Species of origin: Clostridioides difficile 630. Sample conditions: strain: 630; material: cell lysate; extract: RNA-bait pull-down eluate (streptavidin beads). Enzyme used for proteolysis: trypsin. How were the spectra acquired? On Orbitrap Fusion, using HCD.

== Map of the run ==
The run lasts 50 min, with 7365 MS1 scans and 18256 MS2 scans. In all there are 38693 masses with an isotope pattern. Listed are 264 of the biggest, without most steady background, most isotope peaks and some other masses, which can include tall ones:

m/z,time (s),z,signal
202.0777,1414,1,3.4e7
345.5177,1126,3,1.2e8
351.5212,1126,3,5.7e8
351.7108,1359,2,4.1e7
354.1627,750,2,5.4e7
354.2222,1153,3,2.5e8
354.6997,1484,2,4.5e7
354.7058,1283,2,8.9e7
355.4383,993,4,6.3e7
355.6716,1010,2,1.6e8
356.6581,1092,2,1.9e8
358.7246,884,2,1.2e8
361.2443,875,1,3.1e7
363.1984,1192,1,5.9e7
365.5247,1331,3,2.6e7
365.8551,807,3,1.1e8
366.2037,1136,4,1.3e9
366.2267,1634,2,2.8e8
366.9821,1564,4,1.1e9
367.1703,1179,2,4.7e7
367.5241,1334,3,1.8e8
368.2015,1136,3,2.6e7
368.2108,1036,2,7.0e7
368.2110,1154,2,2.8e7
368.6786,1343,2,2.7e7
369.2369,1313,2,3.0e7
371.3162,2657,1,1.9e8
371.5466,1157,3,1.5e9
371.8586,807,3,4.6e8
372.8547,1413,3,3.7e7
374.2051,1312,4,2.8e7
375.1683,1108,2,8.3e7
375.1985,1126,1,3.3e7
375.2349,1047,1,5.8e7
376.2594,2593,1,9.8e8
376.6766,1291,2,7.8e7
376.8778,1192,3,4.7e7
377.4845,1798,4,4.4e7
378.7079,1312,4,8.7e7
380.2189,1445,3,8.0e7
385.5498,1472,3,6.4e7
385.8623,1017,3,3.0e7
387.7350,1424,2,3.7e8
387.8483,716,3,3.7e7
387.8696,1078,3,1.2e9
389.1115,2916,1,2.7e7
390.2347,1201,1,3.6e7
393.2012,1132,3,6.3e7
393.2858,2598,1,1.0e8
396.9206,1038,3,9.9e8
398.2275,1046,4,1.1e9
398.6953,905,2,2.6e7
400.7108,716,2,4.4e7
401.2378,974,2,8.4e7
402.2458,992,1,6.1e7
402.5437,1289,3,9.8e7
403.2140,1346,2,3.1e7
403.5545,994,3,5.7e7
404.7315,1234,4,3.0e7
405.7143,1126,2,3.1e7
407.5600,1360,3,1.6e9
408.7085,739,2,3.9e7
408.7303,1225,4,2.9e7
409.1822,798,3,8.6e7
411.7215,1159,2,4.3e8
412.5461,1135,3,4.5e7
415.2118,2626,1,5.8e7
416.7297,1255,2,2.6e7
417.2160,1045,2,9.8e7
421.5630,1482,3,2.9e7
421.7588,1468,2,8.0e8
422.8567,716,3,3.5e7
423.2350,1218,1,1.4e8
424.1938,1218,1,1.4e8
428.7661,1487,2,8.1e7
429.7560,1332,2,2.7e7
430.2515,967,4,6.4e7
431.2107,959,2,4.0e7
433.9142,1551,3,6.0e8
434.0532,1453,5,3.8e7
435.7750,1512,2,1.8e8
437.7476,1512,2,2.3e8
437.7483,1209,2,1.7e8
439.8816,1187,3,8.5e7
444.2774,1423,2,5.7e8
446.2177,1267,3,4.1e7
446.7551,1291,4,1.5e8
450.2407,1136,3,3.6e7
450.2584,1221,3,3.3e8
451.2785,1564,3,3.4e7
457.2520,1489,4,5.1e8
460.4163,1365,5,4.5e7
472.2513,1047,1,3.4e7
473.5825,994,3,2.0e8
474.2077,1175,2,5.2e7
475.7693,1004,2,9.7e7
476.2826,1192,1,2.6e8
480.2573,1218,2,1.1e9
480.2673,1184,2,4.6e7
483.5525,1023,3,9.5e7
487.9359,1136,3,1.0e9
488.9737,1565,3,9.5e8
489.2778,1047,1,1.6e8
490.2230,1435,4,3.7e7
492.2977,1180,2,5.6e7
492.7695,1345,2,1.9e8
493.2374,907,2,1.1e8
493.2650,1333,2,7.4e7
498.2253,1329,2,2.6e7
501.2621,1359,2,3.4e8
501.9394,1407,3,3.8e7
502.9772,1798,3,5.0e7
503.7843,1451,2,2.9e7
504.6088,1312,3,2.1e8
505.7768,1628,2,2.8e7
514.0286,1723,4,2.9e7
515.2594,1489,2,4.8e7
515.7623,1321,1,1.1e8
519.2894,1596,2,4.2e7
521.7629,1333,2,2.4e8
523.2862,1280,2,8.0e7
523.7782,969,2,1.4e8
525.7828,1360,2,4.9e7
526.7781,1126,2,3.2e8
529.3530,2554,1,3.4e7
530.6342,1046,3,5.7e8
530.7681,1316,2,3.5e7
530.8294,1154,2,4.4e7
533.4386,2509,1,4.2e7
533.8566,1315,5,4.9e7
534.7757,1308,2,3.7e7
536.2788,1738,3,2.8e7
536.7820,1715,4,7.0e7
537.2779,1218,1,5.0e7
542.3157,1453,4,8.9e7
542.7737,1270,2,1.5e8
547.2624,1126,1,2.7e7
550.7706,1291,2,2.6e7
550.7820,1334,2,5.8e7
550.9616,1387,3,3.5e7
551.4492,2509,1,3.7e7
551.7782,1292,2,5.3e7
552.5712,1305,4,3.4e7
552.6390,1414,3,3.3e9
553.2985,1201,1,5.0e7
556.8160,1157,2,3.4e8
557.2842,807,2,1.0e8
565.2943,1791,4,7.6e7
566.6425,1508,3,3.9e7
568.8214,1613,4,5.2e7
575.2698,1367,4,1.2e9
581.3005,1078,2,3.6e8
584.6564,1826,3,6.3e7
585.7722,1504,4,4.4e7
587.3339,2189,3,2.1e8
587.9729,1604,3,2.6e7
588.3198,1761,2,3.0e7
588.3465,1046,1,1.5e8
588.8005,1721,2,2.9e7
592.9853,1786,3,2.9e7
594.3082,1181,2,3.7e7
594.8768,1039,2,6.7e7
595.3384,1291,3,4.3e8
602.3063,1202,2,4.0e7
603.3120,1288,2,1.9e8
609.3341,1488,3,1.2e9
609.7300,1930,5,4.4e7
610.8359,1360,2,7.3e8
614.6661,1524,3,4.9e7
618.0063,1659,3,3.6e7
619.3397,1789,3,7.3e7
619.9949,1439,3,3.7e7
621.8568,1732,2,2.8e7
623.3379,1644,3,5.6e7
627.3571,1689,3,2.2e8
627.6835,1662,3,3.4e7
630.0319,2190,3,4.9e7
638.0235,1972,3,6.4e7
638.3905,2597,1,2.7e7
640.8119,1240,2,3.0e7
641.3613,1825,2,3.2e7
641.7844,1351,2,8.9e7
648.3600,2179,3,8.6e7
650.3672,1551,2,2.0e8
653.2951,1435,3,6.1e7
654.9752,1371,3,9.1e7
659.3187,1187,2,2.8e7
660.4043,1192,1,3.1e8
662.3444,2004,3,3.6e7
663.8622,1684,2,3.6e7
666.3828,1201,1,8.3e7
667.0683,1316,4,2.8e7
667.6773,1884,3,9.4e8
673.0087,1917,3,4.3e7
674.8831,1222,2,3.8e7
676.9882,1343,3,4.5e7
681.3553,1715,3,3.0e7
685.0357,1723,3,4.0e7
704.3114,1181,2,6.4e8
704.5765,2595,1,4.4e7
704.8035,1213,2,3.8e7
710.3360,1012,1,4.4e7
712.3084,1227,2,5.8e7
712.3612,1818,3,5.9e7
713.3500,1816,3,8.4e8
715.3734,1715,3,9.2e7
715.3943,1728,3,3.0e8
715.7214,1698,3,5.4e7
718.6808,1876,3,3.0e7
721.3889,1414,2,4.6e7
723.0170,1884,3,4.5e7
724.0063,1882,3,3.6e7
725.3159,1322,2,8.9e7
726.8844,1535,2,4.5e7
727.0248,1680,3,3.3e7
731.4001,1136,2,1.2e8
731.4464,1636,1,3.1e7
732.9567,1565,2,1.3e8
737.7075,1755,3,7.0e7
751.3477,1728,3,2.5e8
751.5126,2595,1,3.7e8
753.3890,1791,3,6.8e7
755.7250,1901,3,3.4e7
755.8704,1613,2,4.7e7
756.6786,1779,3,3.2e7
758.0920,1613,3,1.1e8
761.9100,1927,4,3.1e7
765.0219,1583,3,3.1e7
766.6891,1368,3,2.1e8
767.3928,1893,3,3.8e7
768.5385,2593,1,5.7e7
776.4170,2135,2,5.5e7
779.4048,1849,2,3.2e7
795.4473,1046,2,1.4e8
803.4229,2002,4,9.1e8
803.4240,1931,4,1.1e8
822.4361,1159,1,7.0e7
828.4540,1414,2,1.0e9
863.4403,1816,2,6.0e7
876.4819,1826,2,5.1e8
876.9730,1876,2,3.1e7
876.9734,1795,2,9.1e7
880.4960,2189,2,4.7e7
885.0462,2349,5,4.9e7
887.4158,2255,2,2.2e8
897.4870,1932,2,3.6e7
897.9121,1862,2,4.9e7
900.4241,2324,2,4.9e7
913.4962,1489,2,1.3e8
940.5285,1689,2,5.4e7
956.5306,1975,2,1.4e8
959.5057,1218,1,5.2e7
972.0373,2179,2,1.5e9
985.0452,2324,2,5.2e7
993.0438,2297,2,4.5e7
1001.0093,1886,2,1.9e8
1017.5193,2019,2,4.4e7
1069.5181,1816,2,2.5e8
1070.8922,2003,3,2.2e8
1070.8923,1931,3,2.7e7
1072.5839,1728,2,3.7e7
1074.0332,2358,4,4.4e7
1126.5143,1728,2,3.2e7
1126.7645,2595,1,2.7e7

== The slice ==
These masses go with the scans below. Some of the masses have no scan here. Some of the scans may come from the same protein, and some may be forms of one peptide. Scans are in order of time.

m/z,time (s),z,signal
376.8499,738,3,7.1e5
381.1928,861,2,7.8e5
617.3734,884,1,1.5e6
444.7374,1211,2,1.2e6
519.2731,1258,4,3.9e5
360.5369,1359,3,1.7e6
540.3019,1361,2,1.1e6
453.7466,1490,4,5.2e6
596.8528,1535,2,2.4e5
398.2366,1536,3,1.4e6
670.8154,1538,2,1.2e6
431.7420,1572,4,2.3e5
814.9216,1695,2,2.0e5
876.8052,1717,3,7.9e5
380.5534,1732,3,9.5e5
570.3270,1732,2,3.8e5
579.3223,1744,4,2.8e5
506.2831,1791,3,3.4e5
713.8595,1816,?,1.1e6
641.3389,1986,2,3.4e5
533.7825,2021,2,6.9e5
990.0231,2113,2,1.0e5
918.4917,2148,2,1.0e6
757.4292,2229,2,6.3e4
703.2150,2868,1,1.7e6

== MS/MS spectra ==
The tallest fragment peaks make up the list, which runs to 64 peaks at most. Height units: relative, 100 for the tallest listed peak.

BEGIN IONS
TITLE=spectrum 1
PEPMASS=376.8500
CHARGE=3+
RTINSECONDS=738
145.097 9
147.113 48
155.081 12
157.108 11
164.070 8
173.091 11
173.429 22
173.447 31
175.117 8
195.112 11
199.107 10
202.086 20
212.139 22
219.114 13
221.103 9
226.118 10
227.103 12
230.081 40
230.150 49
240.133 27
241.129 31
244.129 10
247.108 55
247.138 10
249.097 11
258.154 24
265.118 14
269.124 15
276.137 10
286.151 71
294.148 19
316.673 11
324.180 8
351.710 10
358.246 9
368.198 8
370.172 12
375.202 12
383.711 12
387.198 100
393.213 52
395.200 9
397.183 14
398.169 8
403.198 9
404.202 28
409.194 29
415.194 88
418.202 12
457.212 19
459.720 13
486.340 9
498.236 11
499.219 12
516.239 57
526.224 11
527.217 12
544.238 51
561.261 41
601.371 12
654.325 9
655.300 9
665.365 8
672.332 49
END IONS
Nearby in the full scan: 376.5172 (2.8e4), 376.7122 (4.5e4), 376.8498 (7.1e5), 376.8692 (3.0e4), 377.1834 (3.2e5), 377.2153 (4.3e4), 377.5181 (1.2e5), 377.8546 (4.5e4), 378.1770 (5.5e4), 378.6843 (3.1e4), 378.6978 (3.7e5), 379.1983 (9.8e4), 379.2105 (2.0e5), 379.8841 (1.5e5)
Identified fragments: y1 +K = 147.11, y2 +M(+15.99) = 294.15, y3 +Y = 457.21, b2 +RE = 286.15, b3 +E = 415.19, b4 +E = 544.24, b5 +K = 672.33, b6^2+ +Y = 418.20, y2-64 = 230.15, y2-18 = 276.14, y3-64 = 393.21, b2-17 = 269.12, b3-18 = 397.18, b3-17 = 398.17, b4-18 = 526.22, b5-18 = 654.33, b5-17 = 655.30, b6-18^2+ = 409.19, a2 = 258.15, a3 = 387.20, a4 = 516.24
Possible peptides:
- REEEKYM(+15.99)K - 0.99
Source protein: Cell shape-determining protein MreB (mreB1, Q18CM0)

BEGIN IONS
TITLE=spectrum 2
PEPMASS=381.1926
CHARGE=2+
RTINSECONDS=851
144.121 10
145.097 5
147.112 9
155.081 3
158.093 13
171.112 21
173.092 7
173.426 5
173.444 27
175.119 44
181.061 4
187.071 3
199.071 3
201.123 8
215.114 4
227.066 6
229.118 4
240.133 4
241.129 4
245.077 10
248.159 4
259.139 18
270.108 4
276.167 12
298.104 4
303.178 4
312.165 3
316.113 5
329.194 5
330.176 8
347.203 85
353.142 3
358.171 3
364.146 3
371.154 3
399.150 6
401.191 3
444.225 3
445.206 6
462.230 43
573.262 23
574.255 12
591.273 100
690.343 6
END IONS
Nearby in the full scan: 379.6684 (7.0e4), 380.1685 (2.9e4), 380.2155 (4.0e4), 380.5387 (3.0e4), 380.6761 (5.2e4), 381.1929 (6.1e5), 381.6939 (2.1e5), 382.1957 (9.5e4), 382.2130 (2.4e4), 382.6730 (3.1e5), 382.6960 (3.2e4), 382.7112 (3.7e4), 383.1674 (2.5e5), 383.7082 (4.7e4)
Identified fragments: y1 +R = 175.12, y2 +T = 276.17, y3 +A = 347.20, y4 +D = 462.23, y5 +E = 591.27, y6 +V = 690.34, b2 +AV = 171.11, y1-17 = 158.09, y2-17 = 259.14, y3-18 = 329.19, y3-17 = 330.18, y4-18 = 444.23, y4-17 = 445.21, y5-18 = 573.26, int. AT-28 = 145.10, int. AT-18 = 155.08, int. AT = 173.09, int. DA = 187.07, int. VE-28 = 201.12, int. ED-18 = 227.07, int. VE = 229.12, int. ED = 245.08, int. EDA-18 = 298.10, int. EDA = 316.11
Possible peptides:
- AVEDATR - 0.99
Source protein: Cell shape-determining protein MreB (mreB1, Q18CM0)

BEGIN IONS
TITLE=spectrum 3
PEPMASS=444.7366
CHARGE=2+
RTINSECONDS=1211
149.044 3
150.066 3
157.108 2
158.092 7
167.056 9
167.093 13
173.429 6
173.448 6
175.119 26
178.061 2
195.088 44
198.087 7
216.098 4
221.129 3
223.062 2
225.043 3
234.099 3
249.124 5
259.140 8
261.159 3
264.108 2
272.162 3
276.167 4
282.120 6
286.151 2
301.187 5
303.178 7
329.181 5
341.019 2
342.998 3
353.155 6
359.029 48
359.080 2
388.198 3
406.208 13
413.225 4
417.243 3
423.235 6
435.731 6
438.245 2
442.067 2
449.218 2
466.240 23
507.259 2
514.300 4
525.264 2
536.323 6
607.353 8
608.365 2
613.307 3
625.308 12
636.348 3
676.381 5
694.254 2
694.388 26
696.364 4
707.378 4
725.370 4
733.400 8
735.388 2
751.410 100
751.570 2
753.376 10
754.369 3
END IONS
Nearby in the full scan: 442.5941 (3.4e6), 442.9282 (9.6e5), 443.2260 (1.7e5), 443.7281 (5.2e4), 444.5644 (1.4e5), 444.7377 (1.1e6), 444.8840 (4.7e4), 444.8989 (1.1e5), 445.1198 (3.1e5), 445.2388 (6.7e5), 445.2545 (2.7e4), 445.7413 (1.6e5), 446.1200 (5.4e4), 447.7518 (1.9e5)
Identified fragments: nothing assigned
Possible peptides: no confident match

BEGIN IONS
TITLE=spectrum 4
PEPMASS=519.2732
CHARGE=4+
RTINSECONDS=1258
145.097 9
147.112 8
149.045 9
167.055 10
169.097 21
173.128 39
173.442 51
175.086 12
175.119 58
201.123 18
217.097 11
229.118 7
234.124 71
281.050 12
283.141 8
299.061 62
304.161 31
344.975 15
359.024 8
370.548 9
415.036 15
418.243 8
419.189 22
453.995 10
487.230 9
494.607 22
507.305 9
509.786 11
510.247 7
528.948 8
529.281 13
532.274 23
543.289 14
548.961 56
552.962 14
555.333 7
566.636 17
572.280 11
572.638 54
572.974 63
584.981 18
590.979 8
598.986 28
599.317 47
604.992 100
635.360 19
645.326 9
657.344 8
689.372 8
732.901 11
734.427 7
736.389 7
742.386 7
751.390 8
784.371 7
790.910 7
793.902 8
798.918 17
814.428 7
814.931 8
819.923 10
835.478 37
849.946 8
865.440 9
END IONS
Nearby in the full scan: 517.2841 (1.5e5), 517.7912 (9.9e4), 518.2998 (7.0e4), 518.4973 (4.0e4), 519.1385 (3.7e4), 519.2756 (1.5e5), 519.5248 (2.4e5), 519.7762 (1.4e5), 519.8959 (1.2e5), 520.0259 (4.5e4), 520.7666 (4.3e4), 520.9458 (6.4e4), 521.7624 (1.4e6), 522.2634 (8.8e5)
Identified fragments: nothing assigned
Possible peptides: no reliable match

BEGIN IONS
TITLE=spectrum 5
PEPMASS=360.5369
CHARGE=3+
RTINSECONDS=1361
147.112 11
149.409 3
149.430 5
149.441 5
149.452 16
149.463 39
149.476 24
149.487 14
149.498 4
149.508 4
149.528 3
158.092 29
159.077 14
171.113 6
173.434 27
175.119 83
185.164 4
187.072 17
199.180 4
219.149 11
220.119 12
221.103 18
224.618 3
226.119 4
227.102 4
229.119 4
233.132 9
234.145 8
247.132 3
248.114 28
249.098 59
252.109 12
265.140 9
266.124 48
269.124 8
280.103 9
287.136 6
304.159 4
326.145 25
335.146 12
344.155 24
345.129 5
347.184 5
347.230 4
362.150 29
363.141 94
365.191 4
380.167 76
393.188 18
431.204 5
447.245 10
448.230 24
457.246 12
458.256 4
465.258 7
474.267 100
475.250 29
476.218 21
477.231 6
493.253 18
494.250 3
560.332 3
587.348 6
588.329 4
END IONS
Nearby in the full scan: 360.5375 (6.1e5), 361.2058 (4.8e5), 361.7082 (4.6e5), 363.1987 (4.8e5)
Identified fragments: y1 +R = 175.12, y2 +E = 304.16, y4 +IG = 474.27, y5 +L = 587.35, b2 +QH = 266.12, b3 +N = 380.17, b4 +L = 493.25, b4^2+ = 247.13, y1-17 = 158.09, y2-17 = 287.14, y3-17 = 344.16, y4-17 = 457.25, b2-18 = 248.11, b2-17 = 249.10, b3-17 = 363.14, b4-17 = 476.22, b5-18 = 588.33, a4 = 465.26, int. GE-28 = 159.08, int. IG = 171.11, int. GE = 187.07, int. HN = 252.11, int. HNL = 365.19
Possible peptides:
- QHNLLIGER - 0.99
Source protein: Cell shape-determining protein MreB (mreB1, Q18CM0)

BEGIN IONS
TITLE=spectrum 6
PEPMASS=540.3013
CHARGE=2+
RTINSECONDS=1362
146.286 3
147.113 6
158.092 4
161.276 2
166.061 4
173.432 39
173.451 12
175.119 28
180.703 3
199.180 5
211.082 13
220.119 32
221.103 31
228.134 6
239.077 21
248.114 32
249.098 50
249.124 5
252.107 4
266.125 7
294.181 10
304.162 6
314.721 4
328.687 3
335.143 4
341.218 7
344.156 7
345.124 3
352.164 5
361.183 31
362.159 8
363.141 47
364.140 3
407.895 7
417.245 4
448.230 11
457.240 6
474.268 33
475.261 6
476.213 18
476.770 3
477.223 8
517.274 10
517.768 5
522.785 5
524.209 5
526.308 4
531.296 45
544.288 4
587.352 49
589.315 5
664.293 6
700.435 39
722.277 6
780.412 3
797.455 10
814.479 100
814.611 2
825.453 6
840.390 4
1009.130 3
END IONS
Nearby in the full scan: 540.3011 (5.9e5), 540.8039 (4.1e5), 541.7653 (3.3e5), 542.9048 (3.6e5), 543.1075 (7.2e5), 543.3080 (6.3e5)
Same neutral mass as scan 5, at another charge and at about the same time. Shared peaks include that scan's b2, y1, y2, y4 and y5.
Identified fragments: y1 +R = 175.12, y2 +E = 304.16, y3 +G = 361.18, y4 +I = 474.27, y5 +L = 587.35, y5^2+ = 294.18, y6 +L = 700.44, y7 +N = 814.48, b2 +QH = 266.13, y1-17 = 158.09, y3-17 = 344.16, y4-17 = 457.24, y7-17 = 797.46, b2-18 = 248.11, b2-17 = 249.10, b3-18 = 362.16, b3-17 = 363.14, b5-17 = 589.32, prec-18^2+ = 531.30, int. NL = 228.13, int. NLL = 341.22
Possible peptides:
- QHNLLIGER - 0.99
Source protein: Cell shape-determining protein MreB (mreB1, Q18CM0)

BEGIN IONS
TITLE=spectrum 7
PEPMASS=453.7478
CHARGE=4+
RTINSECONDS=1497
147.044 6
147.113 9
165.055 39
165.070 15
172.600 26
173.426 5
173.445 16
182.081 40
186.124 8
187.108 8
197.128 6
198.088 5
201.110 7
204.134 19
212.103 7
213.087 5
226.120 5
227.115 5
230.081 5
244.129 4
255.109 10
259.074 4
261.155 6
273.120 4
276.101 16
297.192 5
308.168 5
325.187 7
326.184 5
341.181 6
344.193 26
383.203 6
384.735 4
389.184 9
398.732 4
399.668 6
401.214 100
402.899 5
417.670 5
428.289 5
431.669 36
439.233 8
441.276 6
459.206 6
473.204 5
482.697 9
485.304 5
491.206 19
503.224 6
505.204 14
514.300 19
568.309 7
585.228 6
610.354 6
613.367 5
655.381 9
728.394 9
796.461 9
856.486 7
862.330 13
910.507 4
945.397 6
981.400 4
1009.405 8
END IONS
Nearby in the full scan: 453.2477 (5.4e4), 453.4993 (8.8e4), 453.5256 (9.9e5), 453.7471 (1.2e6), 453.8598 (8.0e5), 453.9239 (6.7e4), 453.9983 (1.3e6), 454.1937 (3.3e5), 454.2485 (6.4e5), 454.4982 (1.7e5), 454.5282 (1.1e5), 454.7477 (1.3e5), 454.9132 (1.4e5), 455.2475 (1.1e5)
Identified fragments: y1 +K = 147.11, y2 +G = 204.13, y3 +G = 261.16, y6 +VGP = 514.30, y7 +V = 613.37, y8 +D = 728.39, y9 +K = 856.49, y13^2+ = 655.38, b2 +M(+15.99)Q = 276.10, b3 +I = 389.18, b4 +N = 503.22, y2-18 = 186.12, y2-17 = 187.11, y3-17 = 244.13, y4-17 = 341.18, b2-64 = 212.10, b2-17 = 259.07, b3-64 = 325.19, b4-64 = 439.23
Possible peptides:
- M(+15.99)QINPDKIKDVVGPGGK - 0.75

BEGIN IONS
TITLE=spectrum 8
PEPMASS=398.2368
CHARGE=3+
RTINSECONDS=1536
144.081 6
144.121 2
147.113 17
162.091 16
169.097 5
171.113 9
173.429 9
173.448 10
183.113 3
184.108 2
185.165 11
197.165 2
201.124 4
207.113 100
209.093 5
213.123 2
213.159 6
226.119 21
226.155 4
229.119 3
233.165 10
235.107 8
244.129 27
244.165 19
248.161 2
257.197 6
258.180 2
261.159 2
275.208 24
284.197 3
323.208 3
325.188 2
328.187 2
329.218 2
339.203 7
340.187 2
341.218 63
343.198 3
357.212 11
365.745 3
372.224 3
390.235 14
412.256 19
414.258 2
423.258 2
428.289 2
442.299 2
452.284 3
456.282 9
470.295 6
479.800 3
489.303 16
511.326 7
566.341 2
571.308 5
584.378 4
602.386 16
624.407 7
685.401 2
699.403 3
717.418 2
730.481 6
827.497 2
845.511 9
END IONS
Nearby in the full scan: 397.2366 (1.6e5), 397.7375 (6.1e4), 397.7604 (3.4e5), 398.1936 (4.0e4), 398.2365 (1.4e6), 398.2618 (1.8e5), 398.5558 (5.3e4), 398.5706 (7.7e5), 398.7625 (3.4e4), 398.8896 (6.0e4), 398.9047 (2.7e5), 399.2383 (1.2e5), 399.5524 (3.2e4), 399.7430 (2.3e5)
Identified fragments: y1 +K = 147.11, y2 +K = 275.21, y3 +D = 390.24, y4 +V = 489.30, y5 +I = 602.39, y6 +K = 730.48, y6^2+ = 365.75, y7 +D = 845.51, y7^2+ = 423.26, y8^2+ +I = 479.80, b2 +SF = 235.11, y2-18 = 257.20, y2-17 = 258.18, y3-18 = 372.22, y5-18 = 584.38, y7-18 = 827.50, a2 = 207.11, int. IVD = 328.19, int. VDK = 343.20, int. IDK = 357.21, int. DKIV = 456.28, int. IDKI = 470.30
Possible peptides:
- SFIDKIVDKK - 0.99
Source protein: Cell shape-determining protein MreB (mreB1, Q18CM0)
Apparently also in the isolation window: GLIVAPPK, 2+, precursor 397.76. Ions: b2 = 171.11, y2 = 244.17, b3 = 284.20, y3 = 341.22, y4 = 412.26, y5 = 511.33, y6 = 624.41

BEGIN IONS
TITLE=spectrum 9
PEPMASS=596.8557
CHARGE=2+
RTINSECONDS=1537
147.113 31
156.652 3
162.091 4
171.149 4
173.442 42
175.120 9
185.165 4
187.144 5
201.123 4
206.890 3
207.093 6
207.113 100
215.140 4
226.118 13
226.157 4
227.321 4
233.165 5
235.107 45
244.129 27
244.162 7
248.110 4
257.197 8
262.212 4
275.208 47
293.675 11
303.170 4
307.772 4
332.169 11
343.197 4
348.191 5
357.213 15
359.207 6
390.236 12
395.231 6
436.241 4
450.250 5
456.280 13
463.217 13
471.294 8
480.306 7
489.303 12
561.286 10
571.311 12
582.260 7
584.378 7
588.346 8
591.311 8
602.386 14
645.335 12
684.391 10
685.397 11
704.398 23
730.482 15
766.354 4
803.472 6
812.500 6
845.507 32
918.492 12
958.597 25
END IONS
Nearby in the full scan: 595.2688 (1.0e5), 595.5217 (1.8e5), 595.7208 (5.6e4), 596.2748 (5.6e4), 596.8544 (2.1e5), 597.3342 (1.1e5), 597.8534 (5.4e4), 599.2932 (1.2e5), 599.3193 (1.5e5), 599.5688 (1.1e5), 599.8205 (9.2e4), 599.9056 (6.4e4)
The same neutral mass as scan 8, at another charge and at about the same time. The peaks in common include scan 8's b2, y1, y2, y3, y4, y5, y6 and y7.
Identified fragments: y1 +K = 147.11, y2 +K = 275.21, y3 +D = 390.24, y4 +V = 489.30, y5 +I = 602.39, y6 +K = 730.48, y7 +D = 845.51, y8 +I = 958.60, b2 +SF = 235.11, b3 +I = 348.19, b4 +D = 463.22, b5 +K = 591.31, b6 +I = 704.40, b7 +V = 803.47, b8 +D = 918.49, y2-18 = 257.20, y4-18 = 471.29, y5-18 = 584.38, a2 = 207.11, int. DK = 244.13, int. VDK = 343.20, int. IDK = 357.21, int. DKIV = 456.28
Possible peptides:
- SFIDKIVDKK - 0.90
Source protein: Cell shape-determining protein MreB (mreB1, Q18CM0)

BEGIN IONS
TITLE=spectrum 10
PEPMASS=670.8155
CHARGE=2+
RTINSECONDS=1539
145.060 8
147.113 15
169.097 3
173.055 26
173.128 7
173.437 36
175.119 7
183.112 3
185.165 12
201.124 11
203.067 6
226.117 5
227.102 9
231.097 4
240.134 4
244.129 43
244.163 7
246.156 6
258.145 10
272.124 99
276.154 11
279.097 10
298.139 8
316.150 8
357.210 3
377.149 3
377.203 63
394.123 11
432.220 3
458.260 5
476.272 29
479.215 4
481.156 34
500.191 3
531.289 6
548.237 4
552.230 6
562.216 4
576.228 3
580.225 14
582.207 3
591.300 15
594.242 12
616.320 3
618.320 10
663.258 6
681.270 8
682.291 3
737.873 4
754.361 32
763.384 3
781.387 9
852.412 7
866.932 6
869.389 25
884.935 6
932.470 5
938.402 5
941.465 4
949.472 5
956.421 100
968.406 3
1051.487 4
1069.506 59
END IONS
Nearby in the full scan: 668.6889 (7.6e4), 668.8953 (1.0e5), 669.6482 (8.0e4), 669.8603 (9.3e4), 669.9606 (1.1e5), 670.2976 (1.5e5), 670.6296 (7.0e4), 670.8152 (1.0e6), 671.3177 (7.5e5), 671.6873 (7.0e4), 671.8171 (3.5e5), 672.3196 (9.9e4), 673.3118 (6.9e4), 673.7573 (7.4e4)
Identified fragments: y1 +K = 147.11, y2 +E = 276.15, y3 +T = 377.20, y4 +V = 476.27, y5 +D = 591.30, y6 +Y = 754.36, y7 +D = 869.39, y8 +S = 956.42, y9 +I = 1069.51, b2 +DG = 173.06, b3 +V = 272.12, y2-18 = 258.15, y4-18 = 458.26, y8-18 = 938.40, y9-18 = 1051.49, a2 = 145.06, a3 = 244.13, int. IS-28 = 173.13, int. IS-18 = 183.11, int. IS = 201.12, int. SD = 203.07, int. TE = 231.10, int. DY = 279.10, int. ISD-18 = 298.14, int. ISD = 316.15, int. GVIS = 357.21, int. DYD = 394.12, int. ISDY = 479.22, int. SDYD = 481.16
Possible peptides:
- DGVISDYDVTEK - 0.99
Source protein: Cell shape-determining protein MreB (mreB1, Q18CM0)

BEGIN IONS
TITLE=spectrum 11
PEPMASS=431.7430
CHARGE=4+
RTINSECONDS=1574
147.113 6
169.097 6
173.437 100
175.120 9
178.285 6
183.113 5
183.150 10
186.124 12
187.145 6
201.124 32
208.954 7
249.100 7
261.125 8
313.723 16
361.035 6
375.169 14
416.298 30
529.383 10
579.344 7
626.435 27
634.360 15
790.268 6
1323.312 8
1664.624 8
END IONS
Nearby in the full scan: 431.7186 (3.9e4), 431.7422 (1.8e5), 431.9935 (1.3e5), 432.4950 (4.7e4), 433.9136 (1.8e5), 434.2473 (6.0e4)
Identified fragments: y1 +R = 175.12, y3 +KL = 416.30, y4 +I = 529.38, y5 +P = 626.44, y5^2+ = 313.72, a2 = 186.12
Possible peptides:
- NVEHDFLKDPIKLR - 0.90
Source protein: Cytosol non-specific dipeptidase (pepD, Q189Q4)

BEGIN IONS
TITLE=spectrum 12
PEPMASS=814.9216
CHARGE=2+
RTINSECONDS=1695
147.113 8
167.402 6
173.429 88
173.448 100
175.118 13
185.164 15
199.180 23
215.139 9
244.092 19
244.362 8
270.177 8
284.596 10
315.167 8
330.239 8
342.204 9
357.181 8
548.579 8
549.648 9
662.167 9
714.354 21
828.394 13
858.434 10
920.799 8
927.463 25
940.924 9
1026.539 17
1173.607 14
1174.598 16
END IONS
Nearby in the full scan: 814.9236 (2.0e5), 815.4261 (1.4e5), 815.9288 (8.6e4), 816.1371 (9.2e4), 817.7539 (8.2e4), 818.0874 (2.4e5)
Identified fragments: nothing assigned
Possible peptides: unknown

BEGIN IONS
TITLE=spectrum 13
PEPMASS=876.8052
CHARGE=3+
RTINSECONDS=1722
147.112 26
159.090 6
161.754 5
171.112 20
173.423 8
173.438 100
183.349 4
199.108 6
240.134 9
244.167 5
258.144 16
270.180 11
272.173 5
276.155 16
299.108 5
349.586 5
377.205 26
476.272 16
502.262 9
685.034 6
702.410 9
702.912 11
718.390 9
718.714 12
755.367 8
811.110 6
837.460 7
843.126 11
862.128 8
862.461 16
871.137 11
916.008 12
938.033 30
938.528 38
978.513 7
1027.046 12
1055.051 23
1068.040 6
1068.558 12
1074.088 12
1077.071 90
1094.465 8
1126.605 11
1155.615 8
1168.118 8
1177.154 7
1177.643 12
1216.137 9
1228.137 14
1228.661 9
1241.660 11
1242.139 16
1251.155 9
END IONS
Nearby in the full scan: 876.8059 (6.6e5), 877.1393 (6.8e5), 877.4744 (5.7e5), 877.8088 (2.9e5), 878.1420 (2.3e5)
Relative to scan 10, this peptide measures about 1287.78 Da heavier. The peaks in common include that scan's y1, y2, y3 and y4.
Identified fragments: y1 +K = 147.11, y2 +E = 276.16, y3 +T = 377.21, y4 +V = 476.27, y23^3+ = 843.13, b2 +TP = 199.11, b13^2+ = 702.41, b18^2+ = 938.03, b20^2+ +YD = 1077.07, b21^2+ +V = 1126.61, b23^2+ +TE = 1241.66, y2-18 = 258.14, b20-17^2+ = 1068.56, b22-18^2+ = 1168.12, a2 = 171.11, prec-17^3+ = 871.14, int. GVI = 270.18, b13^2+ M+1 = 702.91, b18^2+ M+1 = 938.53
Possible peptides:
- TPGNIVAIRPLRDGVISDYDVTEK - 0.90
Source protein: Cell shape-determining protein MreB (mreB1, Q18CM0)

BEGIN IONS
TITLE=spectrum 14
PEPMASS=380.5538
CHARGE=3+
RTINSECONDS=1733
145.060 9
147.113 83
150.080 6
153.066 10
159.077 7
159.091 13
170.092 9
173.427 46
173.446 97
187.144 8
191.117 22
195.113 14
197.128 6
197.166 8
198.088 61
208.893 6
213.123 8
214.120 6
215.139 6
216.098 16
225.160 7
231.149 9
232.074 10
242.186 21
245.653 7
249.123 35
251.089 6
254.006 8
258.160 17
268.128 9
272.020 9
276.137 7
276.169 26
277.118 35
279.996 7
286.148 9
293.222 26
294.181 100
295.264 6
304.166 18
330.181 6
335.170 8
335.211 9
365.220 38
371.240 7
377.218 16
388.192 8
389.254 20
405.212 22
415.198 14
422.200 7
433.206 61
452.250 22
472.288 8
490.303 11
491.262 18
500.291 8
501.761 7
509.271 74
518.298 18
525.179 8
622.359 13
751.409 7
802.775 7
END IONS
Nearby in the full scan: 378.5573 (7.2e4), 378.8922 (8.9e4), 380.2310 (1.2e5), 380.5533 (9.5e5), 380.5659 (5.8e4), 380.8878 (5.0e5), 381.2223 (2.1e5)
Identified fragments: y1 +K = 147.11, y2 +F = 294.18, y3 +A = 365.22, y4 +S = 452.25, y5 +G = 509.27, y6 +I = 622.36, b2 +IK = 242.19, b3 +F = 389.25, b4 +E = 518.30, y2-18 = 276.17, y5-18 = 491.26, b2-17 = 225.16, b3-18 = 371.24, b4-18 = 500.29, a4 = 490.30, int. GSA-18 = 198.09, int. GSA = 216.10, int. KFE = 405.21
Possible peptides:
- IKFEIGSAFK - 0.99
Source protein: Cell shape-determining protein MreB (mreB1, Q18CM0)

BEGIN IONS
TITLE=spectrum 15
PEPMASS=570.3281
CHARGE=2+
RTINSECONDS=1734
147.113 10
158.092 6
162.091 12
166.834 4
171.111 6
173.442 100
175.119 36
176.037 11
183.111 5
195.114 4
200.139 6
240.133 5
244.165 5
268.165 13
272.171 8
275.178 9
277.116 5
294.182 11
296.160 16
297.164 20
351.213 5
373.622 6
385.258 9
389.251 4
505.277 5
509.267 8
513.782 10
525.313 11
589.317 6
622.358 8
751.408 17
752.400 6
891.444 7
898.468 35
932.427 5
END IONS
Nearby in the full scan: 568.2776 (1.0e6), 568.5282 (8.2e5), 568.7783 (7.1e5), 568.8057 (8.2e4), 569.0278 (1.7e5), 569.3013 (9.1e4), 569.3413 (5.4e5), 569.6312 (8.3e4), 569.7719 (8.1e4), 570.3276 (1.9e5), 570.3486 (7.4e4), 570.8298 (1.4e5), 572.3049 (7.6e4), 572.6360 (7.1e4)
Same neutral mass as scan 14, at another charge and at about the same time. Shared peaks include that scan's b3, y1, y2, y5 and y6.
Identified fragments: y1 +K = 147.11, y2 +F = 294.18, y5 +GSA = 509.27, y6 +I = 622.36, y7 +E = 751.41, y8 +F = 898.47, y9^2+ +K = 513.78, b3 +IKF = 389.25, y9-17^2+ = 505.28
Possible peptides:
- IKFEIGSAFK - 0.99
Source protein: Cell shape-determining protein MreB (mreB1, Q18CM0)

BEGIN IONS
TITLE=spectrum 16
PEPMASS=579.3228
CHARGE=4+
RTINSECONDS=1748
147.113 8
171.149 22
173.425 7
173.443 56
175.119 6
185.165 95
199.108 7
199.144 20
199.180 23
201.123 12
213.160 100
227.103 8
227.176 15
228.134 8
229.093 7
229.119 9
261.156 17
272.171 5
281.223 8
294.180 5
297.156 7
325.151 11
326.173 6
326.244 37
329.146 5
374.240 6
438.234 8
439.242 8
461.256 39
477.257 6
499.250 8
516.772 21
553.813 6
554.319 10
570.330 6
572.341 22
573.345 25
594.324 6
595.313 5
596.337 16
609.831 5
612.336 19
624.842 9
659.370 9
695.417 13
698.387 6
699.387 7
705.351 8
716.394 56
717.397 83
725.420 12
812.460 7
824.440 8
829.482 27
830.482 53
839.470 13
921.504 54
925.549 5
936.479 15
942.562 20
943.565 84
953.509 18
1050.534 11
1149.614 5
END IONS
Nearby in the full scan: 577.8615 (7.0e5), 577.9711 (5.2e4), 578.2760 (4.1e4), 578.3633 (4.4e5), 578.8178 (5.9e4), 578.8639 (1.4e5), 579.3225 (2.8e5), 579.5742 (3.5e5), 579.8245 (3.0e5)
Identified fragments: nothing assigned
Possible peptides: none found
A peptide near this m/z would explain some peaks: VILLGSPTINK, 2+, precursor 577.86. Ions: y1 = 147.11, b2 = 213.16, y2 = 261.16, b3 = 326.24, y3 = 374.24, y5 = 572.34, y6 = 659.37, y7 = 716.39, y8 = 829.48, y9 = 942.56

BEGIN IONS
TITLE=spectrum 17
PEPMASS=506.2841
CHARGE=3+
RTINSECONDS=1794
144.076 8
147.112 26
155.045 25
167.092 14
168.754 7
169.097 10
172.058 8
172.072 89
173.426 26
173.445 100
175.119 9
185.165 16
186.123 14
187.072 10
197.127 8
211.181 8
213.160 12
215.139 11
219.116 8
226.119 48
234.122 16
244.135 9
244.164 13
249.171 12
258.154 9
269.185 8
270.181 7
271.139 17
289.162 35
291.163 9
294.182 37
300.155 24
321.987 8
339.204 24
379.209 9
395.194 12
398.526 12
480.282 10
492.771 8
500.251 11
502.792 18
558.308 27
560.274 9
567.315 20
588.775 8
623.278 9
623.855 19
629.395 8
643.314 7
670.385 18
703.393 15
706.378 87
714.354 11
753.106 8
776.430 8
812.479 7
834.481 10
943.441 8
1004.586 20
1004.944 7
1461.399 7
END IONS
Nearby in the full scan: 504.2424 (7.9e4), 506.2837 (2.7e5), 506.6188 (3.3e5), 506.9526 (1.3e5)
Identified fragments: y1 +K = 147.11, y2 +F = 294.18, y3^2+ +V = 197.13, y4 +S = 480.28, y6 +PE = 706.38, y7 +K = 834.48, y9 +GL = 1004.59, y9^2+ = 502.79, y10^2+ +E = 567.32, y11^2+ +L = 623.86, b2 +GN = 172.07, b3 +V = 271.14, y10-18^2+ = 558.31, b2-17 = 155.05, a2 = 144.08, int. LEG = 300.16, int. PESVF = 560.27
Possible peptides:
- GNVLEGLKPESVFK - 0.99
Source protein: Cytosol non-specific dipeptidase (pepD, Q189Q4)

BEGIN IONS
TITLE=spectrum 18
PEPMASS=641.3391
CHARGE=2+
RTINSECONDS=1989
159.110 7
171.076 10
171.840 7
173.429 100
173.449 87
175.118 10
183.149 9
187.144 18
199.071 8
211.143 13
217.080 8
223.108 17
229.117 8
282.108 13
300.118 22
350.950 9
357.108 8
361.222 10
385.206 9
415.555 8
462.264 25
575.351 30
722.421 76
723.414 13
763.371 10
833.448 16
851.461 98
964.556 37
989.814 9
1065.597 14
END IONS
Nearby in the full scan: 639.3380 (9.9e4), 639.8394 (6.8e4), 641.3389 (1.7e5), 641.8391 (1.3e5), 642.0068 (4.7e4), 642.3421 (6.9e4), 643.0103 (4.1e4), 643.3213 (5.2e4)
Identified fragments: y1 +R = 175.12, y3 +SV = 361.22, y4 +T = 462.26, y5 +L = 575.35, y6 +F = 722.42, y7 +E = 851.46, y8 +I = 964.56, y9 +T = 1065.60, b2 +ES = 217.08, y7-18 = 833.45, b2-18 = 199.07, b3-18 = 300.12
Possible peptides:
- ESTIEFLTSVR - 0.99
Source protein: Cytosol non-specific dipeptidase (pepD, Q189Q4)

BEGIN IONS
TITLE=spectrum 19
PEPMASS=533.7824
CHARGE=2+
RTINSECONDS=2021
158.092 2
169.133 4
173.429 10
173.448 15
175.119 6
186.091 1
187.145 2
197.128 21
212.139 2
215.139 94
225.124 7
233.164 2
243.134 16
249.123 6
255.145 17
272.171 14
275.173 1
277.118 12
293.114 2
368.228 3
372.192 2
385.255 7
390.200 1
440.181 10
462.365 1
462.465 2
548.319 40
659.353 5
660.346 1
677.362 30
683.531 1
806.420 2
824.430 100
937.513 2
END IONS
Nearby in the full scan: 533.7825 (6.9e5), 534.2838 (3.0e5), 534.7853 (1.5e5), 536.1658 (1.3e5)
Identified fragments: nothing assigned
Possible peptides: no reliable match

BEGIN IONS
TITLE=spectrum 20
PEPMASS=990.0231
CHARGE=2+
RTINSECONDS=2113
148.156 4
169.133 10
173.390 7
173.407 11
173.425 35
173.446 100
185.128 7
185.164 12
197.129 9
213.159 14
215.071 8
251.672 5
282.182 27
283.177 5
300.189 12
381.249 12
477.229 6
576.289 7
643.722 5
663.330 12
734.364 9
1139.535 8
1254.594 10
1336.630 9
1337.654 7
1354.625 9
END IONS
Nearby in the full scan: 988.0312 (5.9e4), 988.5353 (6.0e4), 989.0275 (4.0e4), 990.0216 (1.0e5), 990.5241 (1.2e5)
Identified fragments: y5 = 477.23, y6 +V = 576.29, y7 +S = 663.33, y8 +A = 734.36, y11 +YEL = 1139.54, y12 +D = 1254.59, b2 +VL = 213.16, b3 +S = 300.19, y13-17 = 1336.63, b3-18 = 282.18, b4-18 = 381.25, a2 = 185.16
Possible peptides:
- VLSVLNVDYELASVDGGTK - 0.90
Source protein: Cytosol non-specific dipeptidase (pepD, Q189Q4)

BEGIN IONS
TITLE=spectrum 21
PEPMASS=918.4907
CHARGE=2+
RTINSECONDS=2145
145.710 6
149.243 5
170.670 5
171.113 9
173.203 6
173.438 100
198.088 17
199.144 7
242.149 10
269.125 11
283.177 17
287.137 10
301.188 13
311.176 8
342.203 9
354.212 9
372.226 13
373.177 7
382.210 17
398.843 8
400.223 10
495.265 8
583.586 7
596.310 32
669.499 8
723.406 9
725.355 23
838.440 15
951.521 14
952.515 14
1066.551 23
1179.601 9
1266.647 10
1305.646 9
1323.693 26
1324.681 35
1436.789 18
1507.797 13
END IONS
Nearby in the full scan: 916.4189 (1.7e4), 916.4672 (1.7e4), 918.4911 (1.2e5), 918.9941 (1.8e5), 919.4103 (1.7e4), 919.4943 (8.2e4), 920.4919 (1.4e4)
Identified fragments: y5 = 495.27, y6 +T = 596.31, y7 +E = 725.36, y8 +L = 838.44, y9 +L = 951.52, y10 +D = 1066.55, y13 +GSI = 1323.69, y14 +L = 1436.79, b5 = 400.22, b3-18 = 198.09, b4-18 = 311.18, b5-18 = 382.21, a5 = 372.23, int. GI = 171.11, int. GSID = 373.18
Possible peptides:
- GTGIALGSIDLLETGGSFK - 0.99
Source protein: Cell shape-determining protein MreB (mreB1, Q18CM0)

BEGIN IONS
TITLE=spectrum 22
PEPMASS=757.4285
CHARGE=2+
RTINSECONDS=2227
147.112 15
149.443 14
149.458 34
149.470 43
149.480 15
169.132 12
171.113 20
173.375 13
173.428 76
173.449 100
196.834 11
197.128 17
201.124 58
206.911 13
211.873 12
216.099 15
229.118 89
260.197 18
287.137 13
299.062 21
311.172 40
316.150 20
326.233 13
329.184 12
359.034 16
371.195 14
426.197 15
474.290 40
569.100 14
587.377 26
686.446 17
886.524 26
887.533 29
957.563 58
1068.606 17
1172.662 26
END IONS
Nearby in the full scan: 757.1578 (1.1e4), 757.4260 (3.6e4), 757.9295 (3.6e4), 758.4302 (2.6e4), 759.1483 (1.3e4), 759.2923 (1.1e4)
Identified fragments: y1 +K = 147.11, y2 +I = 260.20, y4 +DV = 474.29, y5 +I = 587.38, y6 +V = 686.45, y8 +EA = 886.52, y9 +A = 957.56, y11 +SQ = 1172.66, b2 +ID = 229.12, y10-17 = 1068.61, a2 = 201.12, int. SQA = 287.14, int. LSQ-18 = 311.17, int. DLS = 316.15, int. LSQ = 329.18, int. AEAV = 371.20, y8 M+1 = 887.53
Possible peptides:
- IDLSQAEAVIDVIK - 0.99
Source protein: tRNA modification GTPase MnmE (mnmE, Q181S7)

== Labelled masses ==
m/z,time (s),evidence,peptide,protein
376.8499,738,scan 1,REEEKYM(+15.99)K,mreB1
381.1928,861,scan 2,AVEDATR,mreB1
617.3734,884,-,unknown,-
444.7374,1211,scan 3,unknown,-
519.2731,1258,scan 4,unknown,-
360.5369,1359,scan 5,QHNLLIGER,mreB1
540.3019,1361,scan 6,QHNLLIGER,mreB1
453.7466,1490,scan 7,M(+15.99)QINPDKIKDVVGPGGK (uncertain),-
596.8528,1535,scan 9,SFIDKIVDKK,mreB1
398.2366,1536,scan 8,SFIDKIVDKK,mreB1
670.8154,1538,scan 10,DGVISDYDVTEK,mreB1
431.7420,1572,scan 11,NVEHDFLKDPIKLR,pepD
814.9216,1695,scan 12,unknown,-
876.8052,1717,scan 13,TPGNIVAIRPLRDGVISDYDVTEK,mreB1
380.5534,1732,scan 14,IKFEIGSAFK,mreB1
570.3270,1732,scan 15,IKFEIGSAFK,mreB1
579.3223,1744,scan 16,unknown,-
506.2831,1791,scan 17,GNVLEGLKPESVFK,pepD
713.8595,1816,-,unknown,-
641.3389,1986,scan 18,ESTIEFLTSVR,pepD
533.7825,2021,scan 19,unknown,-
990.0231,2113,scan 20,VLSVLNVDYELASVDGGTK,pepD
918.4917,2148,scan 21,GTGIALGSIDLLETGGSFK,mreB1
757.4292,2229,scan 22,IDLSQAEAVIDVIK,mnmE
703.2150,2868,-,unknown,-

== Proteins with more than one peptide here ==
- Scans 1, 2, 5, 6, 8, 9, 10, 13, 14, 15 and 21: 8 peptides of Cell shape-determining protein MreB (mreB1, Q18CM0). These scans cover residues 55-78, 82-91, 116-122, 196-204, 209-226 and 319-337 of its 339 residues.
- Scans 11, 17, 18 and 20: 4 peptides of Cytosol non-specific dipeptidase (pepD, Q189Q4). These scans cover residues 2-15, 87-100, 235-253 and 353-363 of its 483 residues.